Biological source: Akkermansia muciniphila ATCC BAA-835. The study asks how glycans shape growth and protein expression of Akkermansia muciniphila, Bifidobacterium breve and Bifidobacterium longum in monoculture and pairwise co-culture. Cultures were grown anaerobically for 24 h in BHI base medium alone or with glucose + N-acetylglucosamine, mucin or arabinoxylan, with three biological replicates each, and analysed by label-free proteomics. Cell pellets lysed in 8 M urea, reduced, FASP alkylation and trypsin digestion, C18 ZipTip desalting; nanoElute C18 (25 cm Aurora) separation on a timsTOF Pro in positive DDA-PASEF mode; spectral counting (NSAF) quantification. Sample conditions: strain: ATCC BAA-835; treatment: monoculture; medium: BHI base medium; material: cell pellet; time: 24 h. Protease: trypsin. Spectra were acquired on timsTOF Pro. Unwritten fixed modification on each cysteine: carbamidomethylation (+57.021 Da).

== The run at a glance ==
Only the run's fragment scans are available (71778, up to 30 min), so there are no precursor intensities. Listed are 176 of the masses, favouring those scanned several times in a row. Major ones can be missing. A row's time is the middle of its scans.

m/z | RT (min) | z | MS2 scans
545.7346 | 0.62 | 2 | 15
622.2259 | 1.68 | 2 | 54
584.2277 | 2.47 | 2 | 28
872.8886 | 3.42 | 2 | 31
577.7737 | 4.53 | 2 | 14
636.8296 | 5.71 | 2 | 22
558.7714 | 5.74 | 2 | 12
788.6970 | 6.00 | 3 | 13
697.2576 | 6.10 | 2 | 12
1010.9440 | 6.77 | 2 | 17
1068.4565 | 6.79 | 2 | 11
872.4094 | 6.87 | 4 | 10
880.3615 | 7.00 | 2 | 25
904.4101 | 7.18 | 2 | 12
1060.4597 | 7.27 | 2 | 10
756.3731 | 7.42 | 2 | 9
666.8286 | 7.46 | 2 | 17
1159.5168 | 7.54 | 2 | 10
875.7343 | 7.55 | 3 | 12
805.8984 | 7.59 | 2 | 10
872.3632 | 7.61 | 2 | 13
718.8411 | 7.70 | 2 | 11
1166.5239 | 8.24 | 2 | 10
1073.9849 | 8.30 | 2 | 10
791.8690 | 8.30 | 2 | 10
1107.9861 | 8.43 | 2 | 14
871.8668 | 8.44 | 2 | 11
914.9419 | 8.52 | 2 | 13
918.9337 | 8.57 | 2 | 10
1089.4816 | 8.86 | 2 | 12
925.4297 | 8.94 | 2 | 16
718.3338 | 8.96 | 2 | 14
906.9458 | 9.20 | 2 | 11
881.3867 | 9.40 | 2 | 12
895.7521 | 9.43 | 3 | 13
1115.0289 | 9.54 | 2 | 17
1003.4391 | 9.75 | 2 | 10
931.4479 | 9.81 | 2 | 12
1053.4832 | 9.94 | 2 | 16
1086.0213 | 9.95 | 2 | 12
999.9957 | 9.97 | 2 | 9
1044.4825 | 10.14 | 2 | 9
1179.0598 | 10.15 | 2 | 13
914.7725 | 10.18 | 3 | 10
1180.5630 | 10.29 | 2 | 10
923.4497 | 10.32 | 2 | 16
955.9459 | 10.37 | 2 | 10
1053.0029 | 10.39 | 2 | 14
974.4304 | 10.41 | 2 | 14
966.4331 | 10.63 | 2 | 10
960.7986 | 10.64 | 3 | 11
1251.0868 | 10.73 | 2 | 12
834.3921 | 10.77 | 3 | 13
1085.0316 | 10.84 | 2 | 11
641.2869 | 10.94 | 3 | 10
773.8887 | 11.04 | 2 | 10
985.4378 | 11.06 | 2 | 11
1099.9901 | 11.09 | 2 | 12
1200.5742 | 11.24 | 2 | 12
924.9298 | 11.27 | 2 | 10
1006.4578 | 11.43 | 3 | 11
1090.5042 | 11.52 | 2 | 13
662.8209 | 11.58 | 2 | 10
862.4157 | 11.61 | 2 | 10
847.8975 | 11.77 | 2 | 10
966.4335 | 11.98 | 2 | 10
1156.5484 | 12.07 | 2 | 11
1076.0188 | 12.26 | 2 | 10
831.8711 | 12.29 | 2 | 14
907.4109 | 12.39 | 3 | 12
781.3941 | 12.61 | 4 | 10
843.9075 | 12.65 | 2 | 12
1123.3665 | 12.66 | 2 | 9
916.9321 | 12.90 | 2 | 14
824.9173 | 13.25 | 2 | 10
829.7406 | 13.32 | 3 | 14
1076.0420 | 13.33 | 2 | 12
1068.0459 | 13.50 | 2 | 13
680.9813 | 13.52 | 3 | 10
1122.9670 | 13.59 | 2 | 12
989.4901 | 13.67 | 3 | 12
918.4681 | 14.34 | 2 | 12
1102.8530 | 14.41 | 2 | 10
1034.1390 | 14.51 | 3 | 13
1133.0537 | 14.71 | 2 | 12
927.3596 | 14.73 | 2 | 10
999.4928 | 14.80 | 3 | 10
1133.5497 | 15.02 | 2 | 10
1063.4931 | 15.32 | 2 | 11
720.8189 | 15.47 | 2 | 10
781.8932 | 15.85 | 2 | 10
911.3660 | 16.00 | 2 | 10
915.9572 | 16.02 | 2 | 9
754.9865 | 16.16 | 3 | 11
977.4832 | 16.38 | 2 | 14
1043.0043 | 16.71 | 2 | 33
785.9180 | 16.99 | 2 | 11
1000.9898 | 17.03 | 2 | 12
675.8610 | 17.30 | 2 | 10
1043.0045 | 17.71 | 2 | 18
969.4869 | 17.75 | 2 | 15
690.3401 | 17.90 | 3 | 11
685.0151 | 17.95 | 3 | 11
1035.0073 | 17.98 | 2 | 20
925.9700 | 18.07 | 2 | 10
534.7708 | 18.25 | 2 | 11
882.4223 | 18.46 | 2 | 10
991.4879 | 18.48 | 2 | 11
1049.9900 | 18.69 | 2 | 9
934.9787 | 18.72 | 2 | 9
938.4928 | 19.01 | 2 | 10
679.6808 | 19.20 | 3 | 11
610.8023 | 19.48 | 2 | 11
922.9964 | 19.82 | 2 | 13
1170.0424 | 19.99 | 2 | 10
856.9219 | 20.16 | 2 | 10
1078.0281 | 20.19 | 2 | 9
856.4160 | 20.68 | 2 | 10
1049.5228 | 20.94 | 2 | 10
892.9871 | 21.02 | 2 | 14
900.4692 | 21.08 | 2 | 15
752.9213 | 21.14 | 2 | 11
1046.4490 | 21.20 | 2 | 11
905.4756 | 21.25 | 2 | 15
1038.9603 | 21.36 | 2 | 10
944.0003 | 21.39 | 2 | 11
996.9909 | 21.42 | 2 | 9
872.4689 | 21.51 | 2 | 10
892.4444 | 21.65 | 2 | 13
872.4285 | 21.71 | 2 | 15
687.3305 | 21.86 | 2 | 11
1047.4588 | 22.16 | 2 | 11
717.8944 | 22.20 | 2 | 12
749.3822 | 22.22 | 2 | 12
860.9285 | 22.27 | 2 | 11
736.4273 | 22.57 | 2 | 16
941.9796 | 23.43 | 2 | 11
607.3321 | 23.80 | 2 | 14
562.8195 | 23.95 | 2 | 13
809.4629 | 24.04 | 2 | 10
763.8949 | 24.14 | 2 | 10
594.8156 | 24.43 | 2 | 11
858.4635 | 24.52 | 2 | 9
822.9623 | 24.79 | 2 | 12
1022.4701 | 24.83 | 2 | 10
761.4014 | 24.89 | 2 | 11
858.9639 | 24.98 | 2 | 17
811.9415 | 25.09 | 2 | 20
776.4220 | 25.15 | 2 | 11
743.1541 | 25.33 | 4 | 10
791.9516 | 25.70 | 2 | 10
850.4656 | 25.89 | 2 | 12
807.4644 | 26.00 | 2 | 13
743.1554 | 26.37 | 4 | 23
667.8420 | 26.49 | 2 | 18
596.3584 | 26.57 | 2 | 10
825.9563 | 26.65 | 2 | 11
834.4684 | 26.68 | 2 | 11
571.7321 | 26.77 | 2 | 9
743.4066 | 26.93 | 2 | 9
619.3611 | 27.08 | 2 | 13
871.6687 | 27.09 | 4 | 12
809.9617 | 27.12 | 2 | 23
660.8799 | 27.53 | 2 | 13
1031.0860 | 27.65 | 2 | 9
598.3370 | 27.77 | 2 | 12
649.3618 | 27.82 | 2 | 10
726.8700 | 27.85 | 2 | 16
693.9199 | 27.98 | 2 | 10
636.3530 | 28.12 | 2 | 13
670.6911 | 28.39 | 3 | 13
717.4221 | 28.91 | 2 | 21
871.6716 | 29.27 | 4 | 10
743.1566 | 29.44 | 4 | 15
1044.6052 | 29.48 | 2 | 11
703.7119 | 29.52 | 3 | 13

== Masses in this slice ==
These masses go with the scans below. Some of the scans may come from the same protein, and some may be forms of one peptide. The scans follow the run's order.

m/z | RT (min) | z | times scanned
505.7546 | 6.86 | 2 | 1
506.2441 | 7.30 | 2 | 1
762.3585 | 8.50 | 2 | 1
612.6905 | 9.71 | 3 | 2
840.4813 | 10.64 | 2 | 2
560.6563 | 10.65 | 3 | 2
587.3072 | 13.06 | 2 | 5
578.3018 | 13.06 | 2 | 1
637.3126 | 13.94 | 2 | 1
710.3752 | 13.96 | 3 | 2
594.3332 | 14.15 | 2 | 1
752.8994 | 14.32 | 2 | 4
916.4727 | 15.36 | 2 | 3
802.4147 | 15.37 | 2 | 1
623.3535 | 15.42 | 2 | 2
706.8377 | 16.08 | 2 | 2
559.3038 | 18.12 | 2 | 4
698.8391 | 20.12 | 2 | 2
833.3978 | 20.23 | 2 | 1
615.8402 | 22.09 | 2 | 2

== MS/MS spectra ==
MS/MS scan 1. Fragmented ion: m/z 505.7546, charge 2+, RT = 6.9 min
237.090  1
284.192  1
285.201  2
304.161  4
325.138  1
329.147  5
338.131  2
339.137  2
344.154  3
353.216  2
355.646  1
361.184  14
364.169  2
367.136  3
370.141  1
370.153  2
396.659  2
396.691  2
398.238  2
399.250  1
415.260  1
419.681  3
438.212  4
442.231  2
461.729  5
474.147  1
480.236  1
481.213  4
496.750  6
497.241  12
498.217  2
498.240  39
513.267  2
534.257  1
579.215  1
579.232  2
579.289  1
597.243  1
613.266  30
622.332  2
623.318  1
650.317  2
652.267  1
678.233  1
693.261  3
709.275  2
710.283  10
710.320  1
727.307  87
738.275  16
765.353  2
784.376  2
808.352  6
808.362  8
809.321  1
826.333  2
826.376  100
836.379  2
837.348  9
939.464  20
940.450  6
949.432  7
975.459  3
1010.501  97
Proposed peptides: {"ALVNDHGER": 0.99}
Peak annotations: {"y7": 826.376, "precursor": 1010.501, "y6": 727.307, "y4": 498.240, "y5": 613.266, "y8": 939.464, "y3": 361.184, "precursor-NH3^2": 497.241, "y6-NH3": 710.283, "y7-H2O": 808.362, "precursor-H2O^2": 496.750, "internal-VND": 329.147, "y8-NH3^2": 461.729, "y4-NH3": 481.213, "y2": 304.161, "y3-NH3": 344.154, "internal-NDH": 367.136, "b5": 513.267, "b4": 398.238, "b8": 836.379, "a6": 622.332, "internal-LVND": 442.231, "b6": 650.317, "b3": 284.192, "y4-H2O": 480.236, "y6-NH3^2": 355.646}

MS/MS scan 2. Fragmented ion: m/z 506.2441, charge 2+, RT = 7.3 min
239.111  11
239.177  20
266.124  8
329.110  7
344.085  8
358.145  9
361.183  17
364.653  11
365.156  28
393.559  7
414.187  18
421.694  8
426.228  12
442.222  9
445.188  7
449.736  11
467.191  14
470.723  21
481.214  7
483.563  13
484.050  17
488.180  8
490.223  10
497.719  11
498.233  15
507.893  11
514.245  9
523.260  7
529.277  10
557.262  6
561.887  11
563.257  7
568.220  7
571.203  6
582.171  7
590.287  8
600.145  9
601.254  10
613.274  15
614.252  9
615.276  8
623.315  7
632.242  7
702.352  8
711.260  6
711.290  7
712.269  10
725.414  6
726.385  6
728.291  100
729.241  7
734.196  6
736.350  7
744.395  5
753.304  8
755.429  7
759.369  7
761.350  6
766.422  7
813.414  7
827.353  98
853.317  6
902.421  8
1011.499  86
Compared with scan 1, this peptide measures about 0.98 Da heavier. Recurring here: that scan's y3, y4 and y5. Shifted by that mass: scan 1's b5 to 514.245, y6 to 728.291, y7 to 827.353.
Proposed peptides: {"ALVN(+0.98)DHGER": 0.95}
Peak annotations: {"y6": 728.291, "y7": 827.353, "y8^2": 470.723, "y7^2": 414.187, "y3": 361.183, "y5": 613.274, "y4": 498.233, "y6^2": 364.653, "b5": 514.245, "y4-NH3": 481.214, "y6-NH3": 711.260}

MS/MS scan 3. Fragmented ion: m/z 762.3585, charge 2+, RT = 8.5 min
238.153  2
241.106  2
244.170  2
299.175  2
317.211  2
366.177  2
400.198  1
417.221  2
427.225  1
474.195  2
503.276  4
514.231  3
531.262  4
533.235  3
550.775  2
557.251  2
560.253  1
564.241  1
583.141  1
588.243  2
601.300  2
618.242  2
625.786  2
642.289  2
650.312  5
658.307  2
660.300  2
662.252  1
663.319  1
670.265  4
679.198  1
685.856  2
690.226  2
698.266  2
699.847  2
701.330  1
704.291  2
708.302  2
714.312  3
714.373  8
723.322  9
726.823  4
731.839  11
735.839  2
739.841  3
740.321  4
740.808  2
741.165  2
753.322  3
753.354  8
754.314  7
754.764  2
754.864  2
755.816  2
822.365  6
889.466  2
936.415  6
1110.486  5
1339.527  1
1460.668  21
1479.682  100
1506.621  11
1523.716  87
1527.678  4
Proposed peptides: unassigned

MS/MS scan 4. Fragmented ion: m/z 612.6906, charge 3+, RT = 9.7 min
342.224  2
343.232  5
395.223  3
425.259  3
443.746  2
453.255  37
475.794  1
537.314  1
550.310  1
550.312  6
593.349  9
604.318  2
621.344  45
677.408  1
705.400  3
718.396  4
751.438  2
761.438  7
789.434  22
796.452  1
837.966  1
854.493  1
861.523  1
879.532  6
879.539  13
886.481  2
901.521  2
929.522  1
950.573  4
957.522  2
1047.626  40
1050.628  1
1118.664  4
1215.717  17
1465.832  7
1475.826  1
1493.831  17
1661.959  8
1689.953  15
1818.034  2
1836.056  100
Proposed peptides: {"RAPQPAPAPAPSRPVPVK": 0.99}
Peak annotations: {"precursor": 1836.056, "b6": 621.344, "y10": 1047.626, "b4": 453.255, "b8": 789.434, "b15": 1493.831, "y12": 1215.717, "b17": 1689.953, "y8": 879.539, "a6": 593.349, "a17": 1661.959, "a8": 761.438, "a15": 1465.832, "y3": 343.232, "y9": 950.573, "y11": 1118.664, "b7": 718.396, "b8^2": 395.223, "a4": 425.259, "b6-NH3": 604.318, "b9": 886.481, "b9^2": 443.746, "b10": 957.522, "y16-NH3^2": 796.452, "internal-PSRPV": 537.314, "y8-H2O": 861.523, "y9^2": 475.794, "b15-H2O": 1475.826, "b5": 550.310, "a10": 929.522}

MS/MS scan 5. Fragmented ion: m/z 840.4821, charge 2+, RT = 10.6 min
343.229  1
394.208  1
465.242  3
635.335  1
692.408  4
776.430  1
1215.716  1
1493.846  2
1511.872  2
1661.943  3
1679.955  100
Against scan 4, the neutral mass is about 156.10 Da lighter. Recurring here: scan 4's y3 and y12. Shifted by that mass: that scan's b5 to 394.208 (b4 here), b6 to 465.242 (b5 here).
Proposed peptides: {"APQPAPAPAPSRPVPVK": 0.90}
Peak annotations: {"precursor": 1679.955, "y14^2": 692.408, "b5": 465.242, "y15-H2O": 1493.846, "y15": 1511.872, "y12": 1215.716, "y3": 343.229, "b4": 394.208}

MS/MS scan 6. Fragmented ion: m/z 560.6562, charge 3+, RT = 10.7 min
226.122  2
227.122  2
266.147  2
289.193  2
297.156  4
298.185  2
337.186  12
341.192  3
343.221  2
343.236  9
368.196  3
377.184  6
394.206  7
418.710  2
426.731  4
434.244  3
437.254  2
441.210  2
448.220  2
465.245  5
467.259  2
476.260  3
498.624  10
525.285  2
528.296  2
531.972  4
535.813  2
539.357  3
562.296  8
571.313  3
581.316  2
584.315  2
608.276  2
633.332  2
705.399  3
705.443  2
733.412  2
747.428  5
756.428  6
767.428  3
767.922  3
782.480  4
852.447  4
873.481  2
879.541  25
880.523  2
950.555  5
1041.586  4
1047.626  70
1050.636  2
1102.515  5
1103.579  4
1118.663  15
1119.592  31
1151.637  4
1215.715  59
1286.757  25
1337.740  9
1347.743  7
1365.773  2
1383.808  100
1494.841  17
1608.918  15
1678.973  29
The same neutral mass as scan 5, at another charge and at about the same time. Recurring here: that scan's b4, b5, y3 and y12.
Proposed peptides: {"APQPAPAPAPSRPVPVK": 0.99}
Peak annotations: {"y14": 1383.808, "y10": 1047.626, "y12": 1215.715, "y8": 879.541, "y13": 1286.757, "y15-NH3": 1494.841, "y16": 1608.918, "y11": 1118.663, "internal-PAPA": 337.186, "y3": 343.236, "b14": 1337.740, "b6": 562.296, "b4": 394.206, "y15^2": 756.428, "b4-NH3": 377.184, "y15-H2O^2": 747.428, "b5": 465.245, "b3": 297.156, "y7": 782.480, "internal-PSR": 341.192, "b16^2": 767.428, "b12^2": 571.313, "y5": 539.357, "b5-NH3": 448.220, "internal-PAP": 266.147, "b7": 633.332}

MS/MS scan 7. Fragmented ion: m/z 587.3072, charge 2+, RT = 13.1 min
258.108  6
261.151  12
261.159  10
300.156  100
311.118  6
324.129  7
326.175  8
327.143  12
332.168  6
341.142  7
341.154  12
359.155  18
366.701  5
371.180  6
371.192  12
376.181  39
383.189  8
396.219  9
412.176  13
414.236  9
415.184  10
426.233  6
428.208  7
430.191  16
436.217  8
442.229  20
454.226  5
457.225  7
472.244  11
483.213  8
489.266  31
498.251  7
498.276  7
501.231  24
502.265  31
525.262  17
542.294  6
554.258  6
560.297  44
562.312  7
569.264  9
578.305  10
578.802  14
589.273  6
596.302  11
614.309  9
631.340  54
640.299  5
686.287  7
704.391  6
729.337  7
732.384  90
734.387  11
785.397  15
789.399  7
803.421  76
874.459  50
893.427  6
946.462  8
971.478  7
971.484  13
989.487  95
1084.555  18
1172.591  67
Proposed peptides: {"ALDAATAALDNK": 0.99}
Peak annotations: {"b3": 300.156, "y10": 989.487, "y7": 732.384, "y8": 803.421, "y6": 631.340, "y9": 874.459, "y5": 560.297, "y3": 376.181, "y4": 489.266, "b5": 442.229, "y11-H2O": 1084.555, "y3-NH3": 359.155, "b6-H2O": 525.262, "precursor-NH3^2": 578.802, "b4": 371.192, "b7-H2O": 596.302, "y4-NH3": 472.244, "precursor-H2O^2": 578.305, "y2": 261.159, "b7": 614.309, "a5": 414.236, "y10-H2O": 971.478, "y5-H2O": 542.294, "internal-DAA": 258.108, "y7^2": 366.701}

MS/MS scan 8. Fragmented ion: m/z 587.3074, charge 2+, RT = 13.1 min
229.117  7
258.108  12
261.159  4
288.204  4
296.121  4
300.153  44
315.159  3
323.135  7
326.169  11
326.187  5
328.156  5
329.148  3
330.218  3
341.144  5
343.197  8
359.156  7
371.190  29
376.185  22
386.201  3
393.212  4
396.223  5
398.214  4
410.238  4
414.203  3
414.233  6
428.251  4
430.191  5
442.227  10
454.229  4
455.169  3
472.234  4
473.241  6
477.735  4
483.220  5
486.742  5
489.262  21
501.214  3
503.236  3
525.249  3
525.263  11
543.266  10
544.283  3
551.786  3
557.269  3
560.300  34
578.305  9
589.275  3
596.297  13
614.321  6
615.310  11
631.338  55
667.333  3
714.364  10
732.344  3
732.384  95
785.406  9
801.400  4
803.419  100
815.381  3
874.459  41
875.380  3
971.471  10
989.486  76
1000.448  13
Same precursor as scan 7 and at about the same time. The peaks in common include that scan's b5, y4, y5, y6, y7, y8, y9 and y10.
Proposed peptides: {"ALDAATAALDNK": 0.99}
Peak annotations: {"y8": 803.419, "y7": 732.384, "y10": 989.486, "y6": 631.338, "b3": 300.153, "y9": 874.459, "y5": 560.300, "b4": 371.190, "y4": 489.262, "b7-H2O": 596.297, "internal-DAA": 258.108, "b6-H2O": 525.263, "b5": 442.227, "y10-H2O": 971.471, "precursor-H2O^2": 578.305, "y8-H2O": 785.406, "a4": 343.197, "internal-LD": 229.117, "y3-NH3": 359.156, "a5": 414.233, "y4-NH3": 472.234, "y8-H2O^2": 393.212, "y11^2": 551.786, "b8-H2O": 667.333}

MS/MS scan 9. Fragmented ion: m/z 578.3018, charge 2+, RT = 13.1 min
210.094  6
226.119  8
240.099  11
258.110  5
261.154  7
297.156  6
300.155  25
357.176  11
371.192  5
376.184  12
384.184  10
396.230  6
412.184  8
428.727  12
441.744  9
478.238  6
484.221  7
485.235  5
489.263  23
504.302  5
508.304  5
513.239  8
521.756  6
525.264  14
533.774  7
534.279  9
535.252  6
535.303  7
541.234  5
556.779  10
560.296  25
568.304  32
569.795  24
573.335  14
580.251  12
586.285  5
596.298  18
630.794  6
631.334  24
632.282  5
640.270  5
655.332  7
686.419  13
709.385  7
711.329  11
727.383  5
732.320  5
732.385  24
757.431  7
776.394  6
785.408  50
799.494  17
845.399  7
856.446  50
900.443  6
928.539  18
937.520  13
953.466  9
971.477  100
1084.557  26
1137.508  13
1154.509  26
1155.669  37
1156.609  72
Proposed peptides: {"ALDAAT(-18.01)AALDNK": 0.30}
Peak annotations: {"y10": 971.477, "y9": 856.446, "y8": 785.408, "a7": 568.304, "y11": 1084.557, "b3": 300.155, "y5": 560.296, "precursor-NH3^2": 569.795, "y6": 631.334, "y4": 489.263, "b7": 596.298, "b6": 525.264, "y3": 376.184, "y9^2": 428.727, "y10-H2O": 953.466, "y11-H2O^2 13C": 534.279, "internal-AAT(-18.01)": 226.119, "y11-H2O^2": 533.774, "y2": 261.154, "internal-AAT(-18.01)A": 297.156, "b4": 371.192}

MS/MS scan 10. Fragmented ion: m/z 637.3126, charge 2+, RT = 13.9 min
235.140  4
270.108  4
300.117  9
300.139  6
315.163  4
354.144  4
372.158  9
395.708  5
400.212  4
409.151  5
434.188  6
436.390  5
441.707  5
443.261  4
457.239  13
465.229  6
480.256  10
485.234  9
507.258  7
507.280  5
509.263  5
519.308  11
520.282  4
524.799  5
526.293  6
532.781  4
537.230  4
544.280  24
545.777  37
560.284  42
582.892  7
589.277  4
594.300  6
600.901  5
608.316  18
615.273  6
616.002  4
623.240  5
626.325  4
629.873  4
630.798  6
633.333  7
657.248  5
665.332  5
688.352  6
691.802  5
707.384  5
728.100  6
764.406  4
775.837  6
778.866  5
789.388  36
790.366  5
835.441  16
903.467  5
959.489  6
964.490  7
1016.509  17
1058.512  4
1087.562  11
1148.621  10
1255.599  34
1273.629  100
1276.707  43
Proposed peptides: {"GEAGGITQHIGAY": 0.99}
Peak annotations: {"y5": 560.284, "y7": 789.388, "y11^2": 544.280, "y10": 1016.509, "a6": 457.239, "y11": 1087.562, "y9^2": 480.256, "b6": 485.234, "b5": 372.158, "b10": 964.490, "y9": 959.489, "y6": 688.352, "b5-H2O": 354.144}

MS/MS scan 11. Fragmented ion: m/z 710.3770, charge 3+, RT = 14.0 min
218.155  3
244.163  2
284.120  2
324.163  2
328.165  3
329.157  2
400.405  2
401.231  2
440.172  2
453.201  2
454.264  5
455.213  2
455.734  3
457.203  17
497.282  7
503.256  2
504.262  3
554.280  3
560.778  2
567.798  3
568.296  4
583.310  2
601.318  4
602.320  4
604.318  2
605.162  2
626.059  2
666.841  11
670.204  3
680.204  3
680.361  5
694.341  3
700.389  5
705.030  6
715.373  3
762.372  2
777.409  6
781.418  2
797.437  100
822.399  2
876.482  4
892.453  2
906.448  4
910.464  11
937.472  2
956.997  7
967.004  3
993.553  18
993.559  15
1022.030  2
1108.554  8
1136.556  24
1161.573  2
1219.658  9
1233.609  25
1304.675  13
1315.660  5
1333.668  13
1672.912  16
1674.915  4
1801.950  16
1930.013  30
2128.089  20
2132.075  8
Proposed peptides: {"AQQEPVKEPEPVPVVEEPK": 0.99}
Peak annotations: {"y7": 797.437, "y17": 1930.013, "b11": 1233.609, "b10": 1136.556, "b4": 457.203, "y15": 1672.912, "y16": 1801.950, "y9": 993.559, "b12^2": 666.841, "b8": 910.464, "y11": 1219.658, "a10": 1108.554, "y9^2": 497.282, "y17-NH3^2": 956.997, "internal-EPVK": 454.264, "internal-PVKEPE": 680.361, "y6": 700.389, "b12-NH3": 1315.660, "y5": 601.318, "b3": 328.165, "b13^2": 715.373, "b9^2": 504.262, "b8^2": 455.734, "internal-PVVEE": 554.280, "y2": 244.163, "b7": 781.418, "internal-VEEP": 455.213, "b8-H2O": 892.453, "y5-H2O": 583.310, "b4-NH3": 440.172}

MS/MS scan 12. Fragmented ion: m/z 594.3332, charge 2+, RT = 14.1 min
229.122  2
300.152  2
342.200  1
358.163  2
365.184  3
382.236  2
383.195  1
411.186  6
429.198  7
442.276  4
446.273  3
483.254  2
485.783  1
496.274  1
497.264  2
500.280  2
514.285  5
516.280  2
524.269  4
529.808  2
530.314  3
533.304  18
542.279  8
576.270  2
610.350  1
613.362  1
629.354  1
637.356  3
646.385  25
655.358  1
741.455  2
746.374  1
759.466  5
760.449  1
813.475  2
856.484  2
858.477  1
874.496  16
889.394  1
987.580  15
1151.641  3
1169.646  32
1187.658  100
Proposed peptides: {"EALDLLSGNKK": 0.99}
Peak annotations: {"precursor": 1187.658, "y6": 646.385, "y5": 533.304, "y8": 874.496, "y9": 987.580, "b5": 542.279, "b4": 429.198, "b4-H2O": 411.186, "y7": 759.466, "a5": 514.285, "b5-H2O": 524.269, "y4": 446.273, "b6-H2O": 637.356, "internal-ALD": 300.152, "y5-NH3": 516.280, "y10^2": 529.808, "y8-H2O": 856.484, "y7-H2O": 741.455, "y9-NH3^2": 485.783, "internal-LDL": 342.200, "b6": 655.358, "y6-NH3": 629.354}

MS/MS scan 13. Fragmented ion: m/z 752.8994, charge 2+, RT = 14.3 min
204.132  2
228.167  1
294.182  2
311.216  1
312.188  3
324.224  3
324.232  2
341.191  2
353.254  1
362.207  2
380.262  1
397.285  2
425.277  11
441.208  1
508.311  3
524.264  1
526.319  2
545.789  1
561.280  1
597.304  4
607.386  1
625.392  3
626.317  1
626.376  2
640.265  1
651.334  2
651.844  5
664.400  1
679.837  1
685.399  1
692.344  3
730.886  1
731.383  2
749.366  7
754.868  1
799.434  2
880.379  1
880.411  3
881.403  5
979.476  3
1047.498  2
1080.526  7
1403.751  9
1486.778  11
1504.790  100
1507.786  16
Proposed peptides: {"TPIITVMGHVDHGK": 0.99}
Peak annotations: {"precursor": 1504.790, "b4": 425.277, "y13": 1403.751, "y7": 749.366, "y10": 1080.526, "y11^2": 597.304, "y9": 979.476, "b5-H2O": 508.311, "b3": 312.188, "internal-PII": 324.224, "y6": 692.344, "y8": 880.411, "b6": 625.392, "y2": 204.132, "y3": 341.191, "b12^2": 651.334, "b3-H2O": 294.182, "b5": 526.319, "b13^2": 679.837, "b6-H2O": 607.386}

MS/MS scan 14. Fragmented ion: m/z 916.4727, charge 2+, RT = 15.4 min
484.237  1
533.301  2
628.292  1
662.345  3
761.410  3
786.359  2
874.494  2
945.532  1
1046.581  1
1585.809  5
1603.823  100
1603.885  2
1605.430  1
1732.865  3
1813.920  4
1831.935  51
Proposed peptides: {"VEPGTGSSATAIVESGTIR": 0.99}
Peak annotations: {"y17": 1603.823, "precursor": 1831.935, "y17-H2O": 1585.809, "y7": 761.410, "y18": 1732.865, "y6": 662.345, "y8": 874.494, "y5": 533.301, "b9": 786.359, "y10": 1046.581, "y9": 945.532, "b5": 484.237, "b7": 628.292}

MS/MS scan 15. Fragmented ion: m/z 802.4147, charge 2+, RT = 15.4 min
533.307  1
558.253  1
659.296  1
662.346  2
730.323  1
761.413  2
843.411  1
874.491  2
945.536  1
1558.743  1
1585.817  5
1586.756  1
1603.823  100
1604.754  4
Relative to scan 14, the neutral mass is about 228.12 Da lighter. The peaks in common include scan 14's y5, y6, y7, y8 and y9. Moved by the same mass: that scan's b9 to 558.253 (b7 here).
Proposed peptides: {"PGTGSSATAIVESGTIR": 0.90}
Peak annotations: {"precursor": 1603.823, "y8": 874.491, "y7": 761.413, "y6": 662.346, "b8": 659.296, "y5": 533.307, "y9": 945.536, "b7": 558.253, "b10": 843.411, "b9": 730.323}

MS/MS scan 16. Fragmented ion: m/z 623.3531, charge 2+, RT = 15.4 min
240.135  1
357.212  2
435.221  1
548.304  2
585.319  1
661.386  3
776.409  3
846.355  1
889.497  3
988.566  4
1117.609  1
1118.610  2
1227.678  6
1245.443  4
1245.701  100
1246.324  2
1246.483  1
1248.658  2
Proposed peptides: {"KEVLDLIGGSSK": 0.99}
Peak annotations: {"precursor": 1245.701, "y10": 988.566, "y9": 889.497, "y8": 776.409, "y7": 661.386, "b3": 357.212, "y6": 548.304, "y5": 435.221, "b5": 585.319, "b2-H2O": 240.135, "y11": 1117.609}

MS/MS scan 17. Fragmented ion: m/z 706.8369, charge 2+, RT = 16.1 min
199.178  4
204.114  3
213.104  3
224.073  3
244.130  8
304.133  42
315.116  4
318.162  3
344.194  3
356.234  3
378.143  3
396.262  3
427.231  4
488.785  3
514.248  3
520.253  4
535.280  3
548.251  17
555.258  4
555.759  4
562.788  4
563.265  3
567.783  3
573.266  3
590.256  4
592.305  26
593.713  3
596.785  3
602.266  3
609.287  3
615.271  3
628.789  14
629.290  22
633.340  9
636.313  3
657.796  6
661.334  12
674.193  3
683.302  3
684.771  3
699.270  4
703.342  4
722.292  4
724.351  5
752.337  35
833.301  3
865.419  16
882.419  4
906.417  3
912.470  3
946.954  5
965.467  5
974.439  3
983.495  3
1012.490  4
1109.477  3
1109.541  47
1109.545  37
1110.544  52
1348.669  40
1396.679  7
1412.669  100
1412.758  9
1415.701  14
Proposed peptides: {"VGM(+15.99)PFICGPYAGK": 0.99}
Peak annotations: {"precursor": 1412.669, "b3": 304.133, "y10": 1109.545, "y7": 752.337, "y6": 592.305, "b5": 548.251, "y8": 865.419, "y11^2": 628.789, "b6": 661.334, "a6": 633.340, "y9": 1012.490, "a5": 520.253, "y5": 535.280}

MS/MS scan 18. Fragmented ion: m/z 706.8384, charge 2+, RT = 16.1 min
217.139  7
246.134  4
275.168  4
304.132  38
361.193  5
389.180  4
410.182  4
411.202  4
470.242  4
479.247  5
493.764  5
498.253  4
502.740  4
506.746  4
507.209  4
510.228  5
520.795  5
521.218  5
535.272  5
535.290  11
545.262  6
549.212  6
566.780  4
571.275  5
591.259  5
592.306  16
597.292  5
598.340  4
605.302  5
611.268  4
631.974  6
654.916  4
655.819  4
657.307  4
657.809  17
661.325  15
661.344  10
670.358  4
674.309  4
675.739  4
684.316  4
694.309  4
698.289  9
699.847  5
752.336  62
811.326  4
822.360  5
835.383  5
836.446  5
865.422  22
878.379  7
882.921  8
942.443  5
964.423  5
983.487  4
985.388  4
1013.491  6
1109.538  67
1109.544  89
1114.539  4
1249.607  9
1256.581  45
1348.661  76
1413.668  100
The same precursor as scan 17 and at about the same time. Recurring here: that scan's b3, b6, y5, y6, y7, y8 and y10.
Proposed peptides: {"VGM(+15.99)PFICGPYAGK": 0.99}
Peak annotations: {"y10": 1109.544, "y7": 752.336, "y11": 1256.581, "b3": 304.132, "y8": 865.422, "y6": 592.306, "y5": 535.290, "b6": 661.344, "y12-CH4SO": 1249.607, "b8": 878.379, "y9^2": 506.746, "y3": 275.168, "internal-GPYA": 389.180, "y12^2": 657.307}

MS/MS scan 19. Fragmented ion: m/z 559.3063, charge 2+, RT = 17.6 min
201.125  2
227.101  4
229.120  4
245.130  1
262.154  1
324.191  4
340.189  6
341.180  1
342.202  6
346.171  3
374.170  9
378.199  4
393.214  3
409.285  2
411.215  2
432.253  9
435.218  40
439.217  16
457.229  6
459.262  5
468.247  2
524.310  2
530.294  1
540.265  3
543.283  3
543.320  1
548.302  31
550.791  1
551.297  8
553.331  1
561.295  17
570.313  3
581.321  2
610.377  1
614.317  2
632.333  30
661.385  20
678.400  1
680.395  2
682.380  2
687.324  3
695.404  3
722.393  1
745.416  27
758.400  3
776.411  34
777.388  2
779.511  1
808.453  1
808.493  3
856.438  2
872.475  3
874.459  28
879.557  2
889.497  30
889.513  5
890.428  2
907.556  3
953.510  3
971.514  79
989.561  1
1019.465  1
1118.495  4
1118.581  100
Relative to scan 16, this peptide measures about 128.09 Da lighter. Shared peaks include that scan's y5, y6, y7, y8 and y9. Moved by the same mass: that scan's b3 to 229.120 (b2 here), b5 to 457.229 (b4 here).
Proposed peptides: {"EVLDLIGGSSK": 0.99}
Peak annotations: {"b10": 971.514, "y5": 435.218, "y8": 776.411, "y6": 548.302, "y9": 889.497, "y7": 661.385, "b4-H2O": 439.217, "b3": 342.202, "b4": 457.229, "b2": 229.120, "y4": 378.199, "b3-H2O": 324.191, "b5": 570.313, "y9-NH3": 872.475, "y8-H2O": 758.400, "a2": 201.125, "y6-H2O": 530.294, "precursor-NH3^2": 550.791}
Probable second peptide in the scan: FPELAEGLSR, charge 2, m/z 559.79; its peaks: b2 245.130, b3 374.170, y4 432.253, y5 561.295, y6 632.333, y7 745.416, y8 874.459

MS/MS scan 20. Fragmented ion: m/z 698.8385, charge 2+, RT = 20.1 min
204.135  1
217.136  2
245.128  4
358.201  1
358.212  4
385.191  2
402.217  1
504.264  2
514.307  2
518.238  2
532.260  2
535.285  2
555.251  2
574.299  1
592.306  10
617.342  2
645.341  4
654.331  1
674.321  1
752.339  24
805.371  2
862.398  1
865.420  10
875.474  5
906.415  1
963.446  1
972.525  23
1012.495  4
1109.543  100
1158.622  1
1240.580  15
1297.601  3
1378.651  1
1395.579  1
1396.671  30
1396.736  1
Relative to scan 17, this peptide measures about 16.00 Da lighter. The peaks in common include scan 17's y5, y6, y7, y8, y9 and y10. Moved by the same mass: scan 17's b5 to 532.260, b6 to 645.341.
Proposed peptides: {"VGMPFICGPYAGK": 0.99}
Peak annotations: {"y10": 1109.543, "precursor": 1396.671, "y7": 752.339, "y11": 1240.580, "y8": 865.420, "y6": 592.306, "y9": 1012.495, "b6": 645.341, "internal-PF": 245.128, "internal-PFI": 358.212, "y12": 1297.601, "b5": 532.260, "y5": 535.285, "b4": 385.191, "b7": 805.371, "internal-PFIC": 518.238, "a5": 504.264, "y2": 204.135, "b8": 862.398}

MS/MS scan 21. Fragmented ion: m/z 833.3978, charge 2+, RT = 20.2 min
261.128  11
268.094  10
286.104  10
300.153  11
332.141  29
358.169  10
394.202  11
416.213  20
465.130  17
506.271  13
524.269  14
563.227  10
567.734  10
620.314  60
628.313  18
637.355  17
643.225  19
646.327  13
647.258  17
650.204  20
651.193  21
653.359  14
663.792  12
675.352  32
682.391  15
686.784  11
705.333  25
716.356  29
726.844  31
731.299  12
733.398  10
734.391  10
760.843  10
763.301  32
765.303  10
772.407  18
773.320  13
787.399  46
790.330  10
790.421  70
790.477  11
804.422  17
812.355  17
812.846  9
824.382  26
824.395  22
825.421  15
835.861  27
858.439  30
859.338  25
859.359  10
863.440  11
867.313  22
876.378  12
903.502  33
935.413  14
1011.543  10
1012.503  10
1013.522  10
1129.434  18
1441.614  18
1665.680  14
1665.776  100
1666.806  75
Proposed peptides: {"DSDM(+15.99)ANLIGLGGW(+31.99)IR": 0.85}
Peak annotations: {"y7": 790.421, "y5": 620.314, "y8": 903.502, "b7": 763.301, "precursor-H2O^2": 824.395, "b6": 650.204, "b4": 465.130, "y3": 506.271, "b8": 876.378, "y6": 733.398, "b8-NH3": 859.359}

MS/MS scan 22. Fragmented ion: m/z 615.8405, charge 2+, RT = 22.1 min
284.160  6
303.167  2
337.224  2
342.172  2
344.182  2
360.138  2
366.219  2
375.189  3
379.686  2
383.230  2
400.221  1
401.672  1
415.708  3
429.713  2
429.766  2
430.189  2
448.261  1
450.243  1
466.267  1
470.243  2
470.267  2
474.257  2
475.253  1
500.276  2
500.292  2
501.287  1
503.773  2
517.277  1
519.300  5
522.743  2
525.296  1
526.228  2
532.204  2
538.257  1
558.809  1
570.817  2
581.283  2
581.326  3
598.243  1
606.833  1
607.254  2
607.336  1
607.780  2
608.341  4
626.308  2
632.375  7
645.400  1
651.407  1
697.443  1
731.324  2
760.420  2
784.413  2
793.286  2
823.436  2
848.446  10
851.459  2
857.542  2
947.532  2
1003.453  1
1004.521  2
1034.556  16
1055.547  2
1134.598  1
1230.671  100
Proposed peptides: {"PVSVSELAGMLK": 0.99}
Peak annotations: {"precursor": 1230.671, "y10": 1034.556, "y8": 848.446, "y6": 632.375, "b3": 284.160, "y5": 519.300, "y9^2": 474.257, "b6-H2O": 581.283, "b5": 470.267, "y9": 947.532, "b4": 383.230, "precursor-NH3^2": 607.336, "precursor-H2O^2": 606.833, "y4": 448.261, "y11-NH3^2": 558.809}

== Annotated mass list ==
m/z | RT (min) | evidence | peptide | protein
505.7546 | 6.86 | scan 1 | ALVNDHGER | infB
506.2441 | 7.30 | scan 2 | ALVN(+0.98)DHGER | infB
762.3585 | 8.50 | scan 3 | no label | -
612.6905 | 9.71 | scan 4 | RAPQPAPAPAPSRPVPVK | infB
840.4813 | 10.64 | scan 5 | APQPAPAPAPSRPVPVK | infB
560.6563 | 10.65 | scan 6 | APQPAPAPAPSRPVPVK | infB
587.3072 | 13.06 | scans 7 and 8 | ALDAATAALDNK | Secreted protein (B2UMM9)
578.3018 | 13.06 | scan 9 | ALDAAT(-18.01)AALDNK (only a guess) | Secreted protein (B2UMM9), if the peptide is right
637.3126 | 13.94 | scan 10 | GEAGGITQHIGAY | infB
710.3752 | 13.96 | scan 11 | AQQEPVKEPEPVPVVEEPK | infB
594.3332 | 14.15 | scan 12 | EALDLLSGNKK | infB
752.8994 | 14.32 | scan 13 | TPIITVMGHVDHGK | infB
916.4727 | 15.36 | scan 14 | VEPGTGSSATAIVESGTIR | infB
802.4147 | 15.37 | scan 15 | PGTGSSATAIVESGTIR | infB
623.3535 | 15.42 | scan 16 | KEVLDLIGGSSK | infB
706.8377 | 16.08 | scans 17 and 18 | VGM(+15.99)PFICGPYAGK | infB
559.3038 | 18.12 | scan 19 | EVLDLIGGSSK | infB
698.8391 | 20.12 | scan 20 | VGMPFICGPYAGK | infB
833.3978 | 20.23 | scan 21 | DSDM(+15.99)ANLIGLGGW(+31.99)IR | Secreted protein (B2UMM9)
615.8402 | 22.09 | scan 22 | PVSVSELAGMLK | infB

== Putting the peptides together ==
- Scans 1, 2, 4, 5, 6, 10, 11, 12, 13, 14, 15, 16, 17, 18, 19, 20 and 22: 13 peptides of Translation initiation factor IF-2 (infB, B2UQQ3). These scans cover residues 12-23, 26-43, 45-55, 97-108, 160-178, 185-198, 213-225, 368-399 and 402-410 of its 683 residues.
- Scans 7, 8 and 21: 2 peptides of Secreted protein (Amuc_1767, B2UMM9). These scans cover residues 188-214 of its 296 residues. Scan 9 may belong here too.